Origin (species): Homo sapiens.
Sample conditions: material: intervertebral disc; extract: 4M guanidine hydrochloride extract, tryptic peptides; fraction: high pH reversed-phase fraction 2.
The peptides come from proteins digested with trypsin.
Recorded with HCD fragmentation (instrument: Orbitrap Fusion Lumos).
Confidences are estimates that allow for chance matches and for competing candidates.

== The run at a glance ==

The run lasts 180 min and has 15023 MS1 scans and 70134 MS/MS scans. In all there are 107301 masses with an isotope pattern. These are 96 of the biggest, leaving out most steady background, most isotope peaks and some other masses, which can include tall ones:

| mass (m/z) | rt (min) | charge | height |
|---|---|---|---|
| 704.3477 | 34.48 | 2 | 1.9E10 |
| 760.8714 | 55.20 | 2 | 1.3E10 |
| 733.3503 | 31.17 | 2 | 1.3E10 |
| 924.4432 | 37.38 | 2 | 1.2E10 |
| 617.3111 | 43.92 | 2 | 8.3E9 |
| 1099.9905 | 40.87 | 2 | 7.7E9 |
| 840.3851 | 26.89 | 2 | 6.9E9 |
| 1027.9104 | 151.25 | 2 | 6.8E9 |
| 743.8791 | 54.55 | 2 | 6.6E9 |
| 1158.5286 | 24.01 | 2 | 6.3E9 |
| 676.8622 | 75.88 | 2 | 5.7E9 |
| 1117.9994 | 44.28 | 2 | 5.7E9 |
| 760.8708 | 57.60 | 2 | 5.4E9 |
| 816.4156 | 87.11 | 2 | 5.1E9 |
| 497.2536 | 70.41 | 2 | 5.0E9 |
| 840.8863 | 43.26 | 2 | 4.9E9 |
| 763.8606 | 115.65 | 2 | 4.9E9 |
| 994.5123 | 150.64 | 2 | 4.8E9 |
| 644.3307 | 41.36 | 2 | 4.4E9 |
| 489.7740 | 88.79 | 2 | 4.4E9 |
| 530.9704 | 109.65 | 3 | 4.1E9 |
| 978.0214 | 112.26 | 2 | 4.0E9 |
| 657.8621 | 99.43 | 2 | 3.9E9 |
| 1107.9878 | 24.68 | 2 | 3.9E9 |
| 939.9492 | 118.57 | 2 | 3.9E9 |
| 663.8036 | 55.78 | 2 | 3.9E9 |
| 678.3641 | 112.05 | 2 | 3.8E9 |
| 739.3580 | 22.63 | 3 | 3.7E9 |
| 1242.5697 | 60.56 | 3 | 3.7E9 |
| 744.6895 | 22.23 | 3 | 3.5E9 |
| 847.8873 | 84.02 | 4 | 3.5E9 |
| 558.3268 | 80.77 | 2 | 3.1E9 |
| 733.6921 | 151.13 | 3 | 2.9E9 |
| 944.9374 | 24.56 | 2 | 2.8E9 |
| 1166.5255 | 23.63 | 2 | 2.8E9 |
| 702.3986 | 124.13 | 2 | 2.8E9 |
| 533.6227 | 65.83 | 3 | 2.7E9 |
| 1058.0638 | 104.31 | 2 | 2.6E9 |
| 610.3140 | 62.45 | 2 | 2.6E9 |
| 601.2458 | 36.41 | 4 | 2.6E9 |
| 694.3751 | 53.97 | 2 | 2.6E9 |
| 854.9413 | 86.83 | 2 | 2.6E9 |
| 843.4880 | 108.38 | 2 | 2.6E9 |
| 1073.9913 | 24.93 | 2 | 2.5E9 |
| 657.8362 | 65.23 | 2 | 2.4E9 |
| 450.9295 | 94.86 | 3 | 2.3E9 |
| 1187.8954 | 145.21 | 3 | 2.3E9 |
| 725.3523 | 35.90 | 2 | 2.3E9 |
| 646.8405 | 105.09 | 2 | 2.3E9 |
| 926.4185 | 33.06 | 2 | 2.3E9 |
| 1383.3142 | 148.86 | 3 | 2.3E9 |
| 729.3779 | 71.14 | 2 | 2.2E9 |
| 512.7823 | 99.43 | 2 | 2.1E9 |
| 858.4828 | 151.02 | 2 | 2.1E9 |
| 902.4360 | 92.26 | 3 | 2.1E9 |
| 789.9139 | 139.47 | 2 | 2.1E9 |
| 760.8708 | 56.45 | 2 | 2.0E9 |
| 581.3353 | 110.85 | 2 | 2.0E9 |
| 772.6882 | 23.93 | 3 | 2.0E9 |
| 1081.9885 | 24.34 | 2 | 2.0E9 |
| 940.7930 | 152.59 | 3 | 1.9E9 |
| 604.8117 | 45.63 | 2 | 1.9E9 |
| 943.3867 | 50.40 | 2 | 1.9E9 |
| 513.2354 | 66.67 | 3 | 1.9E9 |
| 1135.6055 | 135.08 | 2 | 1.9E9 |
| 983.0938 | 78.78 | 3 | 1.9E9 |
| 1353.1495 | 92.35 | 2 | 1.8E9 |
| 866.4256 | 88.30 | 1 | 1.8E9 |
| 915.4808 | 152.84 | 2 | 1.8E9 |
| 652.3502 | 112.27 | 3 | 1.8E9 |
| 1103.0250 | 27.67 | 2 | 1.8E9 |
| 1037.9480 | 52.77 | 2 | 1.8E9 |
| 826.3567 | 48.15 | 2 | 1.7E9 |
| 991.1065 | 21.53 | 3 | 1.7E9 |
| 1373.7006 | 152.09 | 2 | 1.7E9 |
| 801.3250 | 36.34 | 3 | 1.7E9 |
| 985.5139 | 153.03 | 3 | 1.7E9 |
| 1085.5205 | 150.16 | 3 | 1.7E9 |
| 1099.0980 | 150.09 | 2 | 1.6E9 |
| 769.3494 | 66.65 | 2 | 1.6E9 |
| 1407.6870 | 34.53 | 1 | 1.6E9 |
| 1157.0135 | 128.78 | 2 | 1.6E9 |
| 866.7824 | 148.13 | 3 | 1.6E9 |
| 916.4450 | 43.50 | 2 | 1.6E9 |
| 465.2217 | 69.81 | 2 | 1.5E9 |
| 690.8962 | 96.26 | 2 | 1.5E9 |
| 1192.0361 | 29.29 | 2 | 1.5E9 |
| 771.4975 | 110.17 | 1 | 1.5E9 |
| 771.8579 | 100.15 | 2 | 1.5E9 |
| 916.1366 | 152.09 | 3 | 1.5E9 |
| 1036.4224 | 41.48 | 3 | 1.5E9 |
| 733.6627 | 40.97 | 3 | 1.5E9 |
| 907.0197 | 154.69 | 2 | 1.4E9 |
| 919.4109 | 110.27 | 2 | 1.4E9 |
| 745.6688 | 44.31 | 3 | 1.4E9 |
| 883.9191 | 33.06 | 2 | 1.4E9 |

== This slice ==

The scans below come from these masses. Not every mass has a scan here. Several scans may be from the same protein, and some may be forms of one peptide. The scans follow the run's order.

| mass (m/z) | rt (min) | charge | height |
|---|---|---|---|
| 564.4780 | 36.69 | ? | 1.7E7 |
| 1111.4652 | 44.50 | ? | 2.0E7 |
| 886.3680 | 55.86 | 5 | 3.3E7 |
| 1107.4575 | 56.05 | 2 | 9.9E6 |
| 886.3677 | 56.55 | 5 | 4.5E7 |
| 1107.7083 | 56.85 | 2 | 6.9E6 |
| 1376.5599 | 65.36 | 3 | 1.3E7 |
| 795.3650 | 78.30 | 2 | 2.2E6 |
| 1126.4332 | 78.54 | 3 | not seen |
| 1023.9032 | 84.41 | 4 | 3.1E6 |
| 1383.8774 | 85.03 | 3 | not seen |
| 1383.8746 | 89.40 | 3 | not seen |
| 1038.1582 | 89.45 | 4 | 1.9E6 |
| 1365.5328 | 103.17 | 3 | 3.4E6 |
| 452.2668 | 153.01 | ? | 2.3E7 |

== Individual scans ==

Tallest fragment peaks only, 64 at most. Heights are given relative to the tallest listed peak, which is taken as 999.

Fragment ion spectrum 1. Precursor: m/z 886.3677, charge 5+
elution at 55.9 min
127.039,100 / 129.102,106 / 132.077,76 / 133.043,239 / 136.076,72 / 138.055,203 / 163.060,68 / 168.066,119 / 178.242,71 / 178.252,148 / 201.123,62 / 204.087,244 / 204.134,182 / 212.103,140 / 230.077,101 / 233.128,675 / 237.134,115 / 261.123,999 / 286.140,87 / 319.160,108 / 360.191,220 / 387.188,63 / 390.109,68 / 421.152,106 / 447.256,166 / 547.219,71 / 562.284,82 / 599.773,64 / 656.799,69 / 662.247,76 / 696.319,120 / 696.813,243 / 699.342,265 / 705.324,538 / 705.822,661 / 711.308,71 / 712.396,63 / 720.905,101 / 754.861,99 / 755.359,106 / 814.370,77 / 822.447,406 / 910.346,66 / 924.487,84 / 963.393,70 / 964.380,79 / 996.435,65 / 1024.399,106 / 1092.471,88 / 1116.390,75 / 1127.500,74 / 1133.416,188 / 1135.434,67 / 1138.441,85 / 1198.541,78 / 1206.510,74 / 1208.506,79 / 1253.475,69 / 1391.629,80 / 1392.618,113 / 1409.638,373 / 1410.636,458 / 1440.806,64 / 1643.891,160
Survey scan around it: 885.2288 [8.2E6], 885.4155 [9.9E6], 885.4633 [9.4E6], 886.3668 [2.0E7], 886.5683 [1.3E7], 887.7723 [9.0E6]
Match: IGDTC[+57.0215]DNNQDIDEDGHQN[+0.9840]NLDNC[+57.0215]PYVPNANQADHDKDGK at M+1
Certainty: 0.50
Other contenders: IGDTC[+57.0215]DNNQDIDEDGHQNNLDN[+0.9840]C[+57.0215]PYVPNANQADHDKDGK at M+1 (0.35); anything else (0.15)
Labelled peaks for the leading candidate: y1-H2O+ 129.102, imm. C(cam) 133.043, imm. Y 136.076, y2+ 204.134, b3+ 286.140, y3+ 319.160, int PYV 360.191, b4+ 387.188, int C[+57.0215]DN 390.109, int C[+57.0215]PY 421.152, y4+ 447.256, b5+ 547.219, y5+ 562.284, y11++ 599.773, y12++ 656.799, b6+ 662.247, y13-H2O++ 696.319, y13-NH3++ 696.813, y6+ 699.342, y13++ 705.324, y13++ M+1 705.822, y14++ 754.861, y14++ M+1 755.359, y7+ 814.370, b17++ 964.380, y9-NH3+ 996.435, b10-NH3+ 1116.390, y10+ 1127.500, b10+ 1133.416, b20++ 1135.434, y11+ 1198.541, y13-H2O+ 1391.629, y13-NH3+ 1392.618, y13+ 1409.638, y13+ M+1 1410.636

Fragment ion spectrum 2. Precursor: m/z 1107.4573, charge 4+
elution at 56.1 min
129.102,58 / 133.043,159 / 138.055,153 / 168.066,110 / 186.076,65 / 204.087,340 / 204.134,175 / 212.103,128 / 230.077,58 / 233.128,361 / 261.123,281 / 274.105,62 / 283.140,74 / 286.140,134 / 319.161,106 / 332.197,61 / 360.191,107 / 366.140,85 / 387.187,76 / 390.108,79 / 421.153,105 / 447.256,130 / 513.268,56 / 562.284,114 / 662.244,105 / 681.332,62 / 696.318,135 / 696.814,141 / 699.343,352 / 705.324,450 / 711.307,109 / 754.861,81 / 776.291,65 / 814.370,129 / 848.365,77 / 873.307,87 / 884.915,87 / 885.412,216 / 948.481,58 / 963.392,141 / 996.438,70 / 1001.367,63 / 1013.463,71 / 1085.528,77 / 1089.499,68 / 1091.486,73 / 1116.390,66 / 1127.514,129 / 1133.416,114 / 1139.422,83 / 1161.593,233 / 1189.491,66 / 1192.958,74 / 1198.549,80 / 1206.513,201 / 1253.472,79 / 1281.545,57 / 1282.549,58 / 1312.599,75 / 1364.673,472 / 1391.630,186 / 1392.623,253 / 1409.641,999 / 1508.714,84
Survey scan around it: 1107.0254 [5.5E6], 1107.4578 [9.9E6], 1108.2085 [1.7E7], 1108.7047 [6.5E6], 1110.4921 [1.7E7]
Match: IGDTC[+57.0215]DNNQDIDEDGHQN[+0.9840]NLDNC[+57.0215]PYVPNANQADHDKDGK
Certainty: 0.30
Other contenders: IGDTC[+57.0215]DNNQDIDEDGHQNN[+0.9840]LDNC[+57.0215]PYVPNANQADHDKDGK (0.30); IGDTC[+57.0215]DNNQDIDEDGHQNNLDN[+0.9840]C[+57.0215]PYVPNANQADHDKDGK (0.20); IGDTC[+57.0215]DNNQDIDEDGHQ[+0.9840]NNLDNC[+57.0215]PYVPNANQADHDKDGK (0.10)
Labelled peaks for the leading candidate: y1-H2O+ 129.102, imm. C(cam) 133.043, y2+ 204.134, int PN 212.103, int DN 230.077, int PY-CO 233.128, int PY 261.123, int GDT 274.105, int PNA 283.140, b3+ 286.140, y3+ 319.161, int PYV 360.191, b4+ 387.187, int C[+57.0215]DN 390.108, int C[+57.0215]PY 421.153, y4+ 447.256, y5+ 562.284, b6+ 662.244, y6-H2O+ 681.332, y13-H2O++ 696.318, y13-NH3++ 696.814, y6+ 699.343, y13++ 705.324, y14++ 754.861, b7+ 776.291, y7+ 814.370, b8-NH3+ 873.307, y16++ 884.915, y8+ 885.412, y9-NH3+ 996.438, b9-NH3+ 1001.367, y9+ 1013.463, b10-NH3+ 1116.390, y10+ 1127.514, b10+ 1133.416, b21++ 1192.958, y11+ 1198.549, y12+ 1312.599, y13-H2O+ 1391.630, y13-NH3+ 1392.623, y13+ 1409.641, y14+ 1508.714

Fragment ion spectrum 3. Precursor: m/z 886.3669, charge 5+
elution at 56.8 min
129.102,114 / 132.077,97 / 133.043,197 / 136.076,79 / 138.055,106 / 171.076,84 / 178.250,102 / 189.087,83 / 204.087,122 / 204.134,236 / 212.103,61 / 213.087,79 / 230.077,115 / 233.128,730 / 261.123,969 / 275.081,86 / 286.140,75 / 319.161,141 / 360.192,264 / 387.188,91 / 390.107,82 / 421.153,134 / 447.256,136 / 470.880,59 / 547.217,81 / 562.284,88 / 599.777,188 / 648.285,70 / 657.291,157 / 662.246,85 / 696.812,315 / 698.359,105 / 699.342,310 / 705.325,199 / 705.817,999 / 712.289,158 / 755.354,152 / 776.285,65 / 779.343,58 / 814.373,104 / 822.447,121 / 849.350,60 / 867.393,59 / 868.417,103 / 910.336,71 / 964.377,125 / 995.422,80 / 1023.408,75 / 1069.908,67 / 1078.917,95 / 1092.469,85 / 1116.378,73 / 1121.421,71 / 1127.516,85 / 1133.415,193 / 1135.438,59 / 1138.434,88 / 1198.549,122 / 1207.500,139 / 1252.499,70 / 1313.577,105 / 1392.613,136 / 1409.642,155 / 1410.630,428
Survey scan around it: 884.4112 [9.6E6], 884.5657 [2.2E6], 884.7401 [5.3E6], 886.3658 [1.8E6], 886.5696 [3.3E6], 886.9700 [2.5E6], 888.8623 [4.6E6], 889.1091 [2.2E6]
Match: IGDTC[+57.0215]DNNQDIDEDGHQNNLDNC[+57.0215]PYVPN[+0.9840]ANQADHDKDGK at M+1
Certainty: 0.65
Other contenders: IGDTC[+57.0215]DNNQDIDEDGHQNN[+0.9840]LDNC[+57.0215]PYVPN[+0.9840]ANQADHDKDGK (0.10); IGDTC[+57.0215]DNNQDIDEDGHQN[+0.9840]NLDNC[+57.0215]PYVPN[+0.9840]ANQADHDKDGK (0.10); anything else (0.15)
Labelled peaks for the leading candidate: y1-H2O+ 129.102, imm. C(cam) 133.043, imm. Y 136.076, y2+ 204.134, int PN[+0.9840] 213.087, int DN 230.077, int PY-CO 233.128, int PY 261.123, int NC[+57.0215] 275.081, b3+ 286.140, y3+ 319.161, int PYV 360.192, b4+ 387.188, int C[+57.0215]DN 390.107, int C[+57.0215]PY 421.153, y4+ 447.256, y13+++ 470.880, b5+ 547.217, y5+ 562.284, y11++ 599.777, y12-H2O++ 648.285, y12++ 657.291, b6+ 662.246, y13-H2O++ 696.812, y6+ 699.342, y13++ 705.817, y14++ 755.354, b7+ 776.285, y7+ 814.373, y8-H2O+ 867.393, b17++ 964.377, b19-NH3++ 1069.908, b10-NH3+ 1116.378, y10+ 1127.516, b10+ 1133.415, y11+ 1198.549, y12+ 1313.577, y13-H2O+ 1392.613, y13+ 1410.630

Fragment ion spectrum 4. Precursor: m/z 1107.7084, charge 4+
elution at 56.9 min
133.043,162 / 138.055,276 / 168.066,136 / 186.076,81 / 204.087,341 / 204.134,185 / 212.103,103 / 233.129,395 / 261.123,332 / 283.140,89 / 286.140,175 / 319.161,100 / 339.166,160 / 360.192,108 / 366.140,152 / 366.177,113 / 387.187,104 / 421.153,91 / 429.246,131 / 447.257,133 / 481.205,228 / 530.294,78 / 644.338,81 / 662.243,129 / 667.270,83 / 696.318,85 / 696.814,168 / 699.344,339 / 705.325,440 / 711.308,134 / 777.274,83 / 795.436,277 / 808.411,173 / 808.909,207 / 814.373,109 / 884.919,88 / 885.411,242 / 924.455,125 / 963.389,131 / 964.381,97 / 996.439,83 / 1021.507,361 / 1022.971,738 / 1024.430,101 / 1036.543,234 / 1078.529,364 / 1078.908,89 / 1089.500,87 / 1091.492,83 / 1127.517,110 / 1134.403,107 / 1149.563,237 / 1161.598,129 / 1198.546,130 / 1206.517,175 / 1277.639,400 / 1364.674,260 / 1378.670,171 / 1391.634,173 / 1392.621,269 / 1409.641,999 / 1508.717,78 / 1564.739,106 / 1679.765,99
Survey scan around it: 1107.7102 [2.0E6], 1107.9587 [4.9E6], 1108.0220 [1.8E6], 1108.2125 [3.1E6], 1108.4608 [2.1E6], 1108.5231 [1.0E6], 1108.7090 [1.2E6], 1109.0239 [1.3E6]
Match: IGDTC[+57.0215]DN[+0.9840]NQDIDEDGHQNNLDNC[+57.0215]PYVPNANQADHDKDGK at M+1
Certainty: 0.90
Labelled peaks: imm. C(cam) 133.043, y2+ 204.134, int PNA 283.140, b3+ 286.140, y3+ 319.161, int PYV 360.192, b4+ 387.187, int C[+57.0215]PY 421.153, y4-H2O+ 429.246, y4+ 447.257, b6+ 662.243, y13-H2O++ 696.318, y13-NH3++ 696.814, y6+ 699.344, y13++ 705.325, b7+ 777.274, y7+ 814.373, y16++ 884.919, y8+ 885.411, y9-NH3+ 996.439, b19++ 1078.908, y10+ 1127.517, b10+ 1134.403, y11+ 1198.546, y13-H2O+ 1391.634, y13-NH3+ 1392.621, y13+ 1409.641, y14+ 1508.717

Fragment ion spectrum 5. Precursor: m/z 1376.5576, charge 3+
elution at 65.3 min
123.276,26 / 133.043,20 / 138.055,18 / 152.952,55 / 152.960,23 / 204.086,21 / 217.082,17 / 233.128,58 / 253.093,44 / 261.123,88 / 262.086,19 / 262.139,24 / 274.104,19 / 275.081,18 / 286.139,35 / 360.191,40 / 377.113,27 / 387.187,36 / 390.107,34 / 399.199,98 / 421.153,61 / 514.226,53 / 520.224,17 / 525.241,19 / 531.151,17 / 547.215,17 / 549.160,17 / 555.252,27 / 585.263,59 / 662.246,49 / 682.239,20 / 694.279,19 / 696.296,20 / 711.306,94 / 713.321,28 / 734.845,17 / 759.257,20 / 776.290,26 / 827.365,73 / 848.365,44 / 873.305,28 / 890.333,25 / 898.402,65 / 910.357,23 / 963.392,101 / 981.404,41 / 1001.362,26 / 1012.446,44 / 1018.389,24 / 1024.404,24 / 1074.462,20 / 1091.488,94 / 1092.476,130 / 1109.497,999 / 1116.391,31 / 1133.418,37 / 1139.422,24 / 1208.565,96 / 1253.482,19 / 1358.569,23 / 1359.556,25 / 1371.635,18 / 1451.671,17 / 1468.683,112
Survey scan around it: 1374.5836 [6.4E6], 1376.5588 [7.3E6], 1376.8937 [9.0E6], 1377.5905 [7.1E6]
Match: IGDTC[+57.0215]DNNQDIDEDGHQN[+0.9840]NLDNC[+57.0215]PYVPNANQADHDK at M+1
Certainty: 0.45
Other contenders: IGDTC[+57.0215]DNNQDIDEDGHQ[+0.9840]NNLDNC[+57.0215]PYVPNANQADHDK at M+1 (0.10); IGDTC[+57.0215]DNNQDIDEDGHQN[+0.9840]N[+0.9840]LDNC[+57.0215]PYVPNANQADHDK (0.10); IGDTC[+57.0215]DNNQDIDEDGHQN[+0.9840]NLDN[+0.9840]C[+57.0215]PYVPNANQADHDK (0.05); anything else (0.30)
Labelled peaks for the leading candidate: imm. C(cam) 133.043, int DT 217.082, int PY-CO 233.128, int DH 253.093, int PY 261.123, int TC[+57.0215] 262.086, y2+ 262.139, int GDT 274.104, int NC[+57.0215] 275.081, b3+ 286.139, int PYV 360.191, int DTC[+57.0215] 377.113, b4+ 387.187, int C[+57.0215]DN 390.107, y3+ 399.199, int C[+57.0215]PY 421.153, y4+ 514.226, int C[+57.0215]PYV 520.224, int PNANQ 525.241, b5+ 547.215, y10++ 555.252, y5+ 585.263, b6+ 662.246, y6-NH3+ 696.296, y6+ 713.321, y13++ 734.845, b7-NH3+ 759.257, b7+ 776.290, y7+ 827.365, b8-NH3+ 873.305, b8+ 890.333, y8+ 898.402, b9-NH3+ 1001.362, y9+ 1012.446, b9+ 1018.389, y10-H2O+ 1091.488, y10-NH3+ 1092.476, y10+ 1109.497, b10-NH3+ 1116.391, b10+ 1133.418, y11+ 1208.565, y12+ 1371.635, y13+ 1468.683

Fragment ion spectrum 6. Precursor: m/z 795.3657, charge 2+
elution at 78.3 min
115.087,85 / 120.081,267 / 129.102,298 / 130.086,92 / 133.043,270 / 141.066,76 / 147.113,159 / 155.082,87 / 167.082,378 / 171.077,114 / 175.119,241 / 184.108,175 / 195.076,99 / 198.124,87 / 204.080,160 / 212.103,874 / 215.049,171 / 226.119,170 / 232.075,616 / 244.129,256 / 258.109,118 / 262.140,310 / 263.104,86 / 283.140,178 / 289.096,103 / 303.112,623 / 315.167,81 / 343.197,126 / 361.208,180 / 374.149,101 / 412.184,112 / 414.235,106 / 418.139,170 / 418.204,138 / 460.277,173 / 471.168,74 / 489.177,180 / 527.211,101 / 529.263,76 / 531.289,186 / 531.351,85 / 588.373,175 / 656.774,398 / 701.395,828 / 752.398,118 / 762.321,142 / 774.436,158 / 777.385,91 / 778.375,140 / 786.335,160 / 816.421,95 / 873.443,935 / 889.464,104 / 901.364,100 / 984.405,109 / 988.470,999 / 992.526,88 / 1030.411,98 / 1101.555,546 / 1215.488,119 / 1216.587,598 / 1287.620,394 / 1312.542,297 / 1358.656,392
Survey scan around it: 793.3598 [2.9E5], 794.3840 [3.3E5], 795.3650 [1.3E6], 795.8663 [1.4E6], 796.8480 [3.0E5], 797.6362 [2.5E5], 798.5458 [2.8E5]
Match: AC[+57.0215]AADIDGDGILNER
Certainty: 0.99
Labelled peaks: imm. C(cam) 133.043, y1+ 175.119, a2+ 204.080, b2+ 232.075, int AAD 258.109, b3+ 303.112, b4+ 374.149, int C[+57.0215]AAD 418.139, y3+ 418.204, b5-H2O+ 471.168, b5+ 489.177, y4+ 531.289, y6+ 701.395, y7+ 816.421, y8+ 873.443, y9+ 988.470, y10+ 1101.555, y11+ 1216.587, y12+ 1287.620, y13+ 1358.656

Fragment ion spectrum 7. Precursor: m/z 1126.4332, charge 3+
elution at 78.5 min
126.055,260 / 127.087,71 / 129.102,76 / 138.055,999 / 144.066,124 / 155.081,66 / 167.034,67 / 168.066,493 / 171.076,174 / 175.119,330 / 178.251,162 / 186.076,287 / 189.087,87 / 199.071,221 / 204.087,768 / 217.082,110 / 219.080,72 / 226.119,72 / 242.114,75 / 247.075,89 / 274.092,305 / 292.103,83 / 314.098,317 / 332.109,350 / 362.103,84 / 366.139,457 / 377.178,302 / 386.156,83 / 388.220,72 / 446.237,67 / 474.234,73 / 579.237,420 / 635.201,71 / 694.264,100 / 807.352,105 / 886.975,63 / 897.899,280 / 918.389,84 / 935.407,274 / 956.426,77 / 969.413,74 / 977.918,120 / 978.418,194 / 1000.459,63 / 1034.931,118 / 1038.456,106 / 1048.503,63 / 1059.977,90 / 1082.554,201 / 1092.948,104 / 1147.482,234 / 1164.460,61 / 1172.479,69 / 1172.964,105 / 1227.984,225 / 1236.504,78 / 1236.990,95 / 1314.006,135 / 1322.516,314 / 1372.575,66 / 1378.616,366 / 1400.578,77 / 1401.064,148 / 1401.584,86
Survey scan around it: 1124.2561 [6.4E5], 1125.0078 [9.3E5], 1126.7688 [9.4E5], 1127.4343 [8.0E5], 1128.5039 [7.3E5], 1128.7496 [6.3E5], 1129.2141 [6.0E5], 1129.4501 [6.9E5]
Match: DTDMDGVGDQC[+57.0215]DNC[+57.0215]PLEH[+57.0215]NPDQLDSDSDR
Certainty: 0.65
Other contenders: DTDMDGVGDQC[+57.0215]DNC[+57.0215]PLE[+57.0215]HNPDQLDSDSDR (0.05); anything else (0.30)
Labelled peaks for the leading candidate: y1+ 175.119, a2+ 189.087, b2-H2O+ 199.071, b2+ 217.082, b3-H2O+ 314.098, b3+ 332.109, int DMD 362.103, y3+ 377.178, y5+ 579.237, b6+ 635.201, y6+ 694.264, y7+ 807.352, y15++ 897.899, y8-NH3+ 918.389, y8+ 935.407, y16++ 977.918, y16++ M+1 978.418, y17++ 1034.931, y10+ 1147.482, y20-NH3++ 1227.984, y20++ 1236.504, y22-NH3++ 1314.006, y22++ 1322.516

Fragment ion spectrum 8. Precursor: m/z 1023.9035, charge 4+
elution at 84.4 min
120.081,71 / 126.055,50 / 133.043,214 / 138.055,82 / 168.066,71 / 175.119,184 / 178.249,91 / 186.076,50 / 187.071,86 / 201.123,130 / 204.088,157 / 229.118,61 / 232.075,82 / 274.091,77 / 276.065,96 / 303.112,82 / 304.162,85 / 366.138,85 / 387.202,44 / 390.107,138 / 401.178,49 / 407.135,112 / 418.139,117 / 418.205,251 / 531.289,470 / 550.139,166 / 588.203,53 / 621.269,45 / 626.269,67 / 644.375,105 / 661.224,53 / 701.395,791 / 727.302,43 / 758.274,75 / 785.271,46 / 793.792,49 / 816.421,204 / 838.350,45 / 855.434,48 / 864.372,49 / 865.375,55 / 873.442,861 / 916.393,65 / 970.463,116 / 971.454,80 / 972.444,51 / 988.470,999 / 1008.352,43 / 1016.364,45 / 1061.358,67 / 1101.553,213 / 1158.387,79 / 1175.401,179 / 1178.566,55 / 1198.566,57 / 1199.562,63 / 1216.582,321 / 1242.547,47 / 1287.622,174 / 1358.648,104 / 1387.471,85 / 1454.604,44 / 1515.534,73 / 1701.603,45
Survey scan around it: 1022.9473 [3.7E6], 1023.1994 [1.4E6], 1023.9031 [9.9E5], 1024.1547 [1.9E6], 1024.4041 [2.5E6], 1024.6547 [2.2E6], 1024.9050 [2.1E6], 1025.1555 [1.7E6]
Relative to scan 6, the neutral mass is about 2502.87 Da heavier. Recurring here: that scan's y6+, y7+, y8+, y9+, y10+, y11+, y12+ and y13+.
Match: C[+57.0215]DNC[+57.0215]PYNHNPDQADTDNNGEGDAC[+57.0215]AADIDGDGILNER
Certainty: 0.99
Labelled peaks: a1+ 133.043, y1+ 175.119, int AD 187.071, int DI-CO 201.123, int DI 229.118, int AC[+57.0215] 232.075, b2+ 276.065, int AC[+57.0215]A 303.112, y2+ 304.162, b3+ 390.107, y3-NH3+ 401.178, int DAC[+57.0215]A 418.139, y3+ 418.205, y4+ 531.289, b4+ 550.139, b9++ 588.203, int PYNHN 626.269, y5+ 644.375, y6+ 701.395, b12++ 758.274, b13-NH3++ 785.271, b13++ 793.792, y7+ 816.421, y8-H2O+ 855.434, y8+ 873.442, y9-H2O+ 970.463, y9+ 988.470, b17++ 1016.364, b8+ 1061.358, y10+ 1101.553, b9+ 1175.401, y11-H2O+ 1198.566, y11-NH3+ 1199.562, y11+ 1216.582, y12+ 1287.622, y13+ 1358.648, b11+ 1387.471, b12+ 1515.534, b14+ 1701.603

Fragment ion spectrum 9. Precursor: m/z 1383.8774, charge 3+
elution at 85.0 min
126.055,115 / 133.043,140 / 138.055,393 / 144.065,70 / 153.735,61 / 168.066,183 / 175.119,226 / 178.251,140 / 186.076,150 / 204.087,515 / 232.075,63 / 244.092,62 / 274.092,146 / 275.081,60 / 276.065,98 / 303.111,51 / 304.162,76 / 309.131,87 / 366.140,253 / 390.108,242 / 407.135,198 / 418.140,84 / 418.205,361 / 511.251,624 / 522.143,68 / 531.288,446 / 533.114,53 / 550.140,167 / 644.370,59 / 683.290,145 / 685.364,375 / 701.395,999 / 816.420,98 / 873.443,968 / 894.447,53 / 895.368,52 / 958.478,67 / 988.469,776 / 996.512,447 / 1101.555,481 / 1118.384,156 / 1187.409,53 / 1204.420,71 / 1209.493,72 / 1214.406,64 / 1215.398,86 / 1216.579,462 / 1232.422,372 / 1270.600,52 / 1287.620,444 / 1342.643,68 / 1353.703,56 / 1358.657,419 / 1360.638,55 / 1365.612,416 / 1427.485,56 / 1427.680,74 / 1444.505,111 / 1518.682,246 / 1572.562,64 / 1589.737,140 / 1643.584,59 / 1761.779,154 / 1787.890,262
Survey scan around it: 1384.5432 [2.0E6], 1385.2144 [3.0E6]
Relative to scan 8, this peptide measures about 57.03 Da heavier. Shared peaks include scan 8's y6+, y7+, y8+, y9+, y10+, y11+, y12+ and y13+. Moved by the same mass: scan 8's b8+ to 1118.384, b9+ to 1232.422, b11+ to 1444.505, b12+ to 1572.562.
Match: C[+57.0215]DNC[+57.0215]PYNH[+57.0215]NPDQADTDNNGEGDAC[+57.0215]AADIDGDGILNER
Certainty: 0.70
Other contenders: anything else (0.30)
Labelled peaks: a1+ 133.043, y1+ 175.119, int AC[+57.0215] 232.075, int DQ 244.092, int NC[+57.0215] 275.081, b2+ 276.065, int AC[+57.0215]A 303.111, y2+ 304.162, int NH[+57.0215] 309.131, b3+ 390.108, int DAC[+57.0215]A 418.140, y3+ 418.205, a4+ 522.143, y4+ 531.288, b4-NH3+ 533.114, b4+ 550.140, y5+ 644.370, int PYNH[+57.0215]N 683.290, y6+ 701.395, y7+ 816.420, y8+ 873.443, y9+ 988.469, y10+ 1101.555, b8+ 1118.384, a9+ 1204.420, b9-H2O+ 1214.406, b9-NH3+ 1215.398, y11+ 1216.579, b9+ 1232.422, y12-NH3+ 1270.600, y12+ 1287.620, y13+ 1358.657, b11-NH3+ 1427.485, b11+ 1444.505, y14+ 1518.682, b12+ 1572.562, y15+ 1589.737, b13+ 1643.584, y17+ 1761.779

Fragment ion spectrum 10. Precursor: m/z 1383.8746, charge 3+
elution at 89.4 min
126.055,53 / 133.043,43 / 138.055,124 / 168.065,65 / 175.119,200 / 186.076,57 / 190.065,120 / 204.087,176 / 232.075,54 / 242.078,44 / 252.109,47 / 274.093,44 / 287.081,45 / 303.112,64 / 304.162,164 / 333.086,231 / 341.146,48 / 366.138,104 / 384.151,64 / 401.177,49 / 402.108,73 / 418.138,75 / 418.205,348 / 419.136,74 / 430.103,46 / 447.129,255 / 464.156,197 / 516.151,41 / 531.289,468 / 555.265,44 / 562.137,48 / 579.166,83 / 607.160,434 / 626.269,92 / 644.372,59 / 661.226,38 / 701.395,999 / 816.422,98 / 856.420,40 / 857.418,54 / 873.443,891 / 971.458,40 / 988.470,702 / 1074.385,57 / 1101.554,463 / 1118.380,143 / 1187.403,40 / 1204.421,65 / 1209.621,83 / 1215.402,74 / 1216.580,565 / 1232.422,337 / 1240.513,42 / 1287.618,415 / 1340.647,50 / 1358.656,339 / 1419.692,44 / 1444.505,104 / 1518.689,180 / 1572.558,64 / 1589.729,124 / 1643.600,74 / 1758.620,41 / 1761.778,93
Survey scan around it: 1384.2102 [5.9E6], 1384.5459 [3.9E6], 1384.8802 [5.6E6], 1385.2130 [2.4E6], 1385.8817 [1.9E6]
Compared with scan 8, the neutral mass is about 57.02 Da heavier. The peaks in common include scan 8's y6+, y7+, y8+, y9+, y10+, y11+, y12+ and y13+. Moved by the same mass: that scan's b2+ to 333.086, b3+ to 447.129, b4+ to 607.160, b8+ to 1118.380, b9+ to 1232.422.
Match: [+57.0215]-C[+57.0215]DNC[+57.0215]PYNHNPDQADTDNNGEGDAC[+57.0215]AADIDGDGILNER
Certainty: 0.65
Other contenders: C[+57.0215]D[+57.0215]NC[+57.0215]PYNHNPDQADTDNNGEGDAC[+57.0215]AADIDGDGILNER (0.05); anything else (0.30)
Labelled peaks for the leading candidate: imm. C(cam) 133.043, y1+ 175.119, a1+ 190.065, int AC[+57.0215] 232.075, int NH 252.109, int AC[+57.0215]A 303.112, y2+ 304.162, b2+ 333.086, int PDQ 341.146, y3-NH3+ 401.177, int DAC[+57.0215]A 418.138, y3+ 418.205, a3+ 419.136, b3-NH3+ 430.103, b3+ 447.129, y4+ 531.289, a4+ 579.166, b4+ 607.160, int PYNHN 626.269, y5+ 644.372, y6+ 701.395, y7+ 816.422, y8-NH3+ 856.420, y8+ 873.443, y9+ 988.470, y10+ 1101.554, b8+ 1118.380, a9+ 1204.421, b9-NH3+ 1215.402, y11+ 1216.580, b9+ 1232.422, y12+ 1287.618, y13-H2O+ 1340.647, y13+ 1358.656, b11+ 1444.505, y14+ 1518.689, b12+ 1572.558, y15+ 1589.729, b13+ 1643.600, b14+ 1758.620, y17+ 1761.778

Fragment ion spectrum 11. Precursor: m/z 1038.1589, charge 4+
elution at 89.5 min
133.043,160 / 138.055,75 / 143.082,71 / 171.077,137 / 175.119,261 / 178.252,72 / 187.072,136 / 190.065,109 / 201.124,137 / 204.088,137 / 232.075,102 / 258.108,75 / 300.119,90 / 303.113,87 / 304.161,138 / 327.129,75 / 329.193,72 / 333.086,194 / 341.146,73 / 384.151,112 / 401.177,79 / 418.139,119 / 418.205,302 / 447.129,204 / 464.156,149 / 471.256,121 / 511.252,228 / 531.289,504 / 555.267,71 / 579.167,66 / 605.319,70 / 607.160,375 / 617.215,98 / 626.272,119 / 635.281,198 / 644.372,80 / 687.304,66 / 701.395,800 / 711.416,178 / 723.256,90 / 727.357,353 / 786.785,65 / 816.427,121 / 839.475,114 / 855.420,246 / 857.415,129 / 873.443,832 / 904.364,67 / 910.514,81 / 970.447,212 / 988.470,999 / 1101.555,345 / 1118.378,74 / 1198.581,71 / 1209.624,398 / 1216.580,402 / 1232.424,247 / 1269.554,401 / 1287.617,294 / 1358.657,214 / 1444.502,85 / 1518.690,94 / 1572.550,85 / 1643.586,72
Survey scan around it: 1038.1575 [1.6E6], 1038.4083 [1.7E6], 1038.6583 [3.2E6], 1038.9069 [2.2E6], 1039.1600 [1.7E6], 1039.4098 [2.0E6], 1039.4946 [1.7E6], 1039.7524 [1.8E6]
Relative to scan 8, the neutral mass is about 57.02 Da heavier. Shared peaks include scan 8's y6+, y7+, y8+, y9+, y10+, y11+, y12+ and y13+. Moved by the same mass: that scan's b2+ to 333.086, b3+ to 447.129, b4+ to 607.160, b8+ to 1118.378, b9+ to 1232.424.
Match: [+57.0215]-C[+57.0215]DNC[+57.0215]PYNHNPDQADTDNNGEGDAC[+57.0215]AADIDGDGILNER
Certainty: 0.75
Other contenders: anything else (0.25)
Labelled peaks: imm. C(cam) 133.043, int AA 143.082, y1+ 175.119, int AD 187.072, a1+ 190.065, int AC[+57.0215] 232.075, int AAD 258.108, int AC[+57.0215]A 303.113, y2+ 304.161, int NPD 327.129, b2+ 333.086, int PDQ 341.146, y3-NH3+ 401.177, int DAC[+57.0215]A 418.139, y3+ 418.205, b3+ 447.129, y4+ 531.289, a4+ 579.167, b4+ 607.160, int PYNHN 626.272, y5+ 644.372, y6+ 701.395, b12++ 786.785, y7+ 816.427, y8+ 873.443, y9+ 988.470, y10+ 1101.555, b8+ 1118.378, y11-H2O+ 1198.581, y11+ 1216.580, b9+ 1232.424, y12+ 1287.617, y13+ 1358.657, b11+ 1444.502, y14+ 1518.690, b12+ 1572.550, b13+ 1643.586

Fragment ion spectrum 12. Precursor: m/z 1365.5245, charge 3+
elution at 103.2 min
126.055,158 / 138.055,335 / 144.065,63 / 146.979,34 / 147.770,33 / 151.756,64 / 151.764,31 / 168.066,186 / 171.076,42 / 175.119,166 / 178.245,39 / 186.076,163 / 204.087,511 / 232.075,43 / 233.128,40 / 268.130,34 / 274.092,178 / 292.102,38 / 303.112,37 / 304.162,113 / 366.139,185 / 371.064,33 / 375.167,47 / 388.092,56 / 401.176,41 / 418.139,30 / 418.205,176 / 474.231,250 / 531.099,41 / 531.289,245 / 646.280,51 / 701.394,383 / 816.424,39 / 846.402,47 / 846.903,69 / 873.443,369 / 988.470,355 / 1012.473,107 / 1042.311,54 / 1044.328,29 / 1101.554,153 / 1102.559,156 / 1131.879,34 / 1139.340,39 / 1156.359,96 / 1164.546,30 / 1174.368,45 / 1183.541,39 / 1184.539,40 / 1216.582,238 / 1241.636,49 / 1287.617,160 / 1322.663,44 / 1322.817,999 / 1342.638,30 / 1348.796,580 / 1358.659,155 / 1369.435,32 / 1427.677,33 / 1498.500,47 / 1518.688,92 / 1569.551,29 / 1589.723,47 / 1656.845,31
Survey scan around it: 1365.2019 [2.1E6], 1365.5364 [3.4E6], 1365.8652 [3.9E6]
Match: C[+57.0215]DNC[+57.0215]PYNHNPDQADTDN[+0.9840]N[+0.9840]GEGDAC[+57.0215]AADIDGDGILNER
Certainty: 0.20
Other contenders: C[+57.0215]DNC[+57.0215]PYN[+0.9840]HNPDQADTDNN[+0.9840]GEGDAC[+57.0215]AADIDGDGILNER (0.15); C[+57.0215]DN[+0.9840]C[+57.0215]PYNHNPDQADTDNN[+0.9840]GEGDAC[+57.0215]AADIDGDGILNER (0.15); C[+57.0215]DNC[+57.0215]PYNHN[+0.9840]PDQADTDNN[+0.9840]GEGDAC[+57.0215]AADIDGDGILNER (0.10); anything else (0.40)
Labelled peaks for the leading candidate: y1+ 175.119, int AC[+57.0215]A 303.112, y2+ 304.162, int PYN 375.167, y3-NH3+ 401.176, int DAC[+57.0215]A 418.139, y3+ 418.205, y4+ 531.289, y6+ 701.394, y7+ 816.424, y8+ 873.443, y9+ 988.470, b8-NH3+ 1044.328, y10+ 1101.554, y10+ M+1 1102.559, y11+ 1216.582, y12+ 1287.617, y13+ 1358.659, b12-NH3+ 1498.500, y14+ 1518.688, b13-NH3+ 1569.551, y15+ 1589.723

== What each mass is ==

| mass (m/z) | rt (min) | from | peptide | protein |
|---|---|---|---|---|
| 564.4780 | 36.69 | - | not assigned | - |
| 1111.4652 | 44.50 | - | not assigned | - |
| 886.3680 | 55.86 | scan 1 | IGDTC[+57.0215]DNNQDIDEDGHQN[+0.9840]NLDNC[+57.0215]PYVPNANQADHDKDGK at M+1 (uncertain) | THBS1 |
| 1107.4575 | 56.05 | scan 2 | IGDTC[+57.0215]DNNQDIDEDGHQN[+0.9840]NLDNC[+57.0215]PYVPNANQADHDKDGK (site uncertain) | THBS1 |
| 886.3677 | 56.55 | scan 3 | IGDTC[+57.0215]DNNQDIDEDGHQNNLDNC[+57.0215]PYVPN[+0.9840]ANQADHDKDGK at M+1 (uncertain) | THBS1, if the peptide is right |
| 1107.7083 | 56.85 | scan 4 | IGDTC[+57.0215]DN[+0.9840]NQDIDEDGHQNNLDNC[+57.0215]PYVPNANQADHDKDGK at M+1 | THBS1 |
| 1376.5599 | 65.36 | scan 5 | IGDTC[+57.0215]DNNQDIDEDGHQN[+0.9840]NLDNC[+57.0215]PYVPNANQADHDK at M+1 (only a guess) | THBS1, if the peptide is right |
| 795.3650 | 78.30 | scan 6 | AC[+57.0215]AADIDGDGILNER | THBS1 |
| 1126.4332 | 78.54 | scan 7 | DTDMDGVGDQC[+57.0215]DNC[+57.0215]PLEH[+57.0215]NPDQLDSDSDR (uncertain) | THBS1, if the peptide is right |
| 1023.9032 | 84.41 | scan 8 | C[+57.0215]DNC[+57.0215]PYNHNPDQADTDNNGEGDAC[+57.0215]AADIDGDGILNER | THBS1 |
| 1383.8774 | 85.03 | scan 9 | C[+57.0215]DNC[+57.0215]PYNH[+57.0215]NPDQADTDNNGEGDAC[+57.0215]AADIDGDGILNER (uncertain) | THBS1, if the peptide is right |
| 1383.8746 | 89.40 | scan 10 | [+57.0215]-C[+57.0215]DNC[+57.0215]PYNHNPDQADTDNNGEGDAC[+57.0215]AADIDGDGILNER (uncertain) | THBS1, if the peptide is right |
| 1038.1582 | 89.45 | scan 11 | [+57.0215]-C[+57.0215]DNC[+57.0215]PYNHNPDQADTDNNGEGDAC[+57.0215]AADIDGDGILNER (uncertain) | THBS1, if the peptide is right |
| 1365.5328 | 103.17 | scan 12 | C[+57.0215]DNC[+57.0215]PYNHNPDQADTDN[+0.9840]N[+0.9840]GEGDAC[+57.0215]AADIDGDGILNER (only a guess) | THBS1, if the peptide is right |
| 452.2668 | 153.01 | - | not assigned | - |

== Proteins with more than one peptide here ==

- Scans 1, 2, 4, 6 and 8: 3 peptides of Thrombospondin-1 (THBS1, P07996). These scans cover residues 774-810 and 852-890 of its 1170 residues. Scans 3, 5, 7, 9, 10, 11 and 12 may belong here too.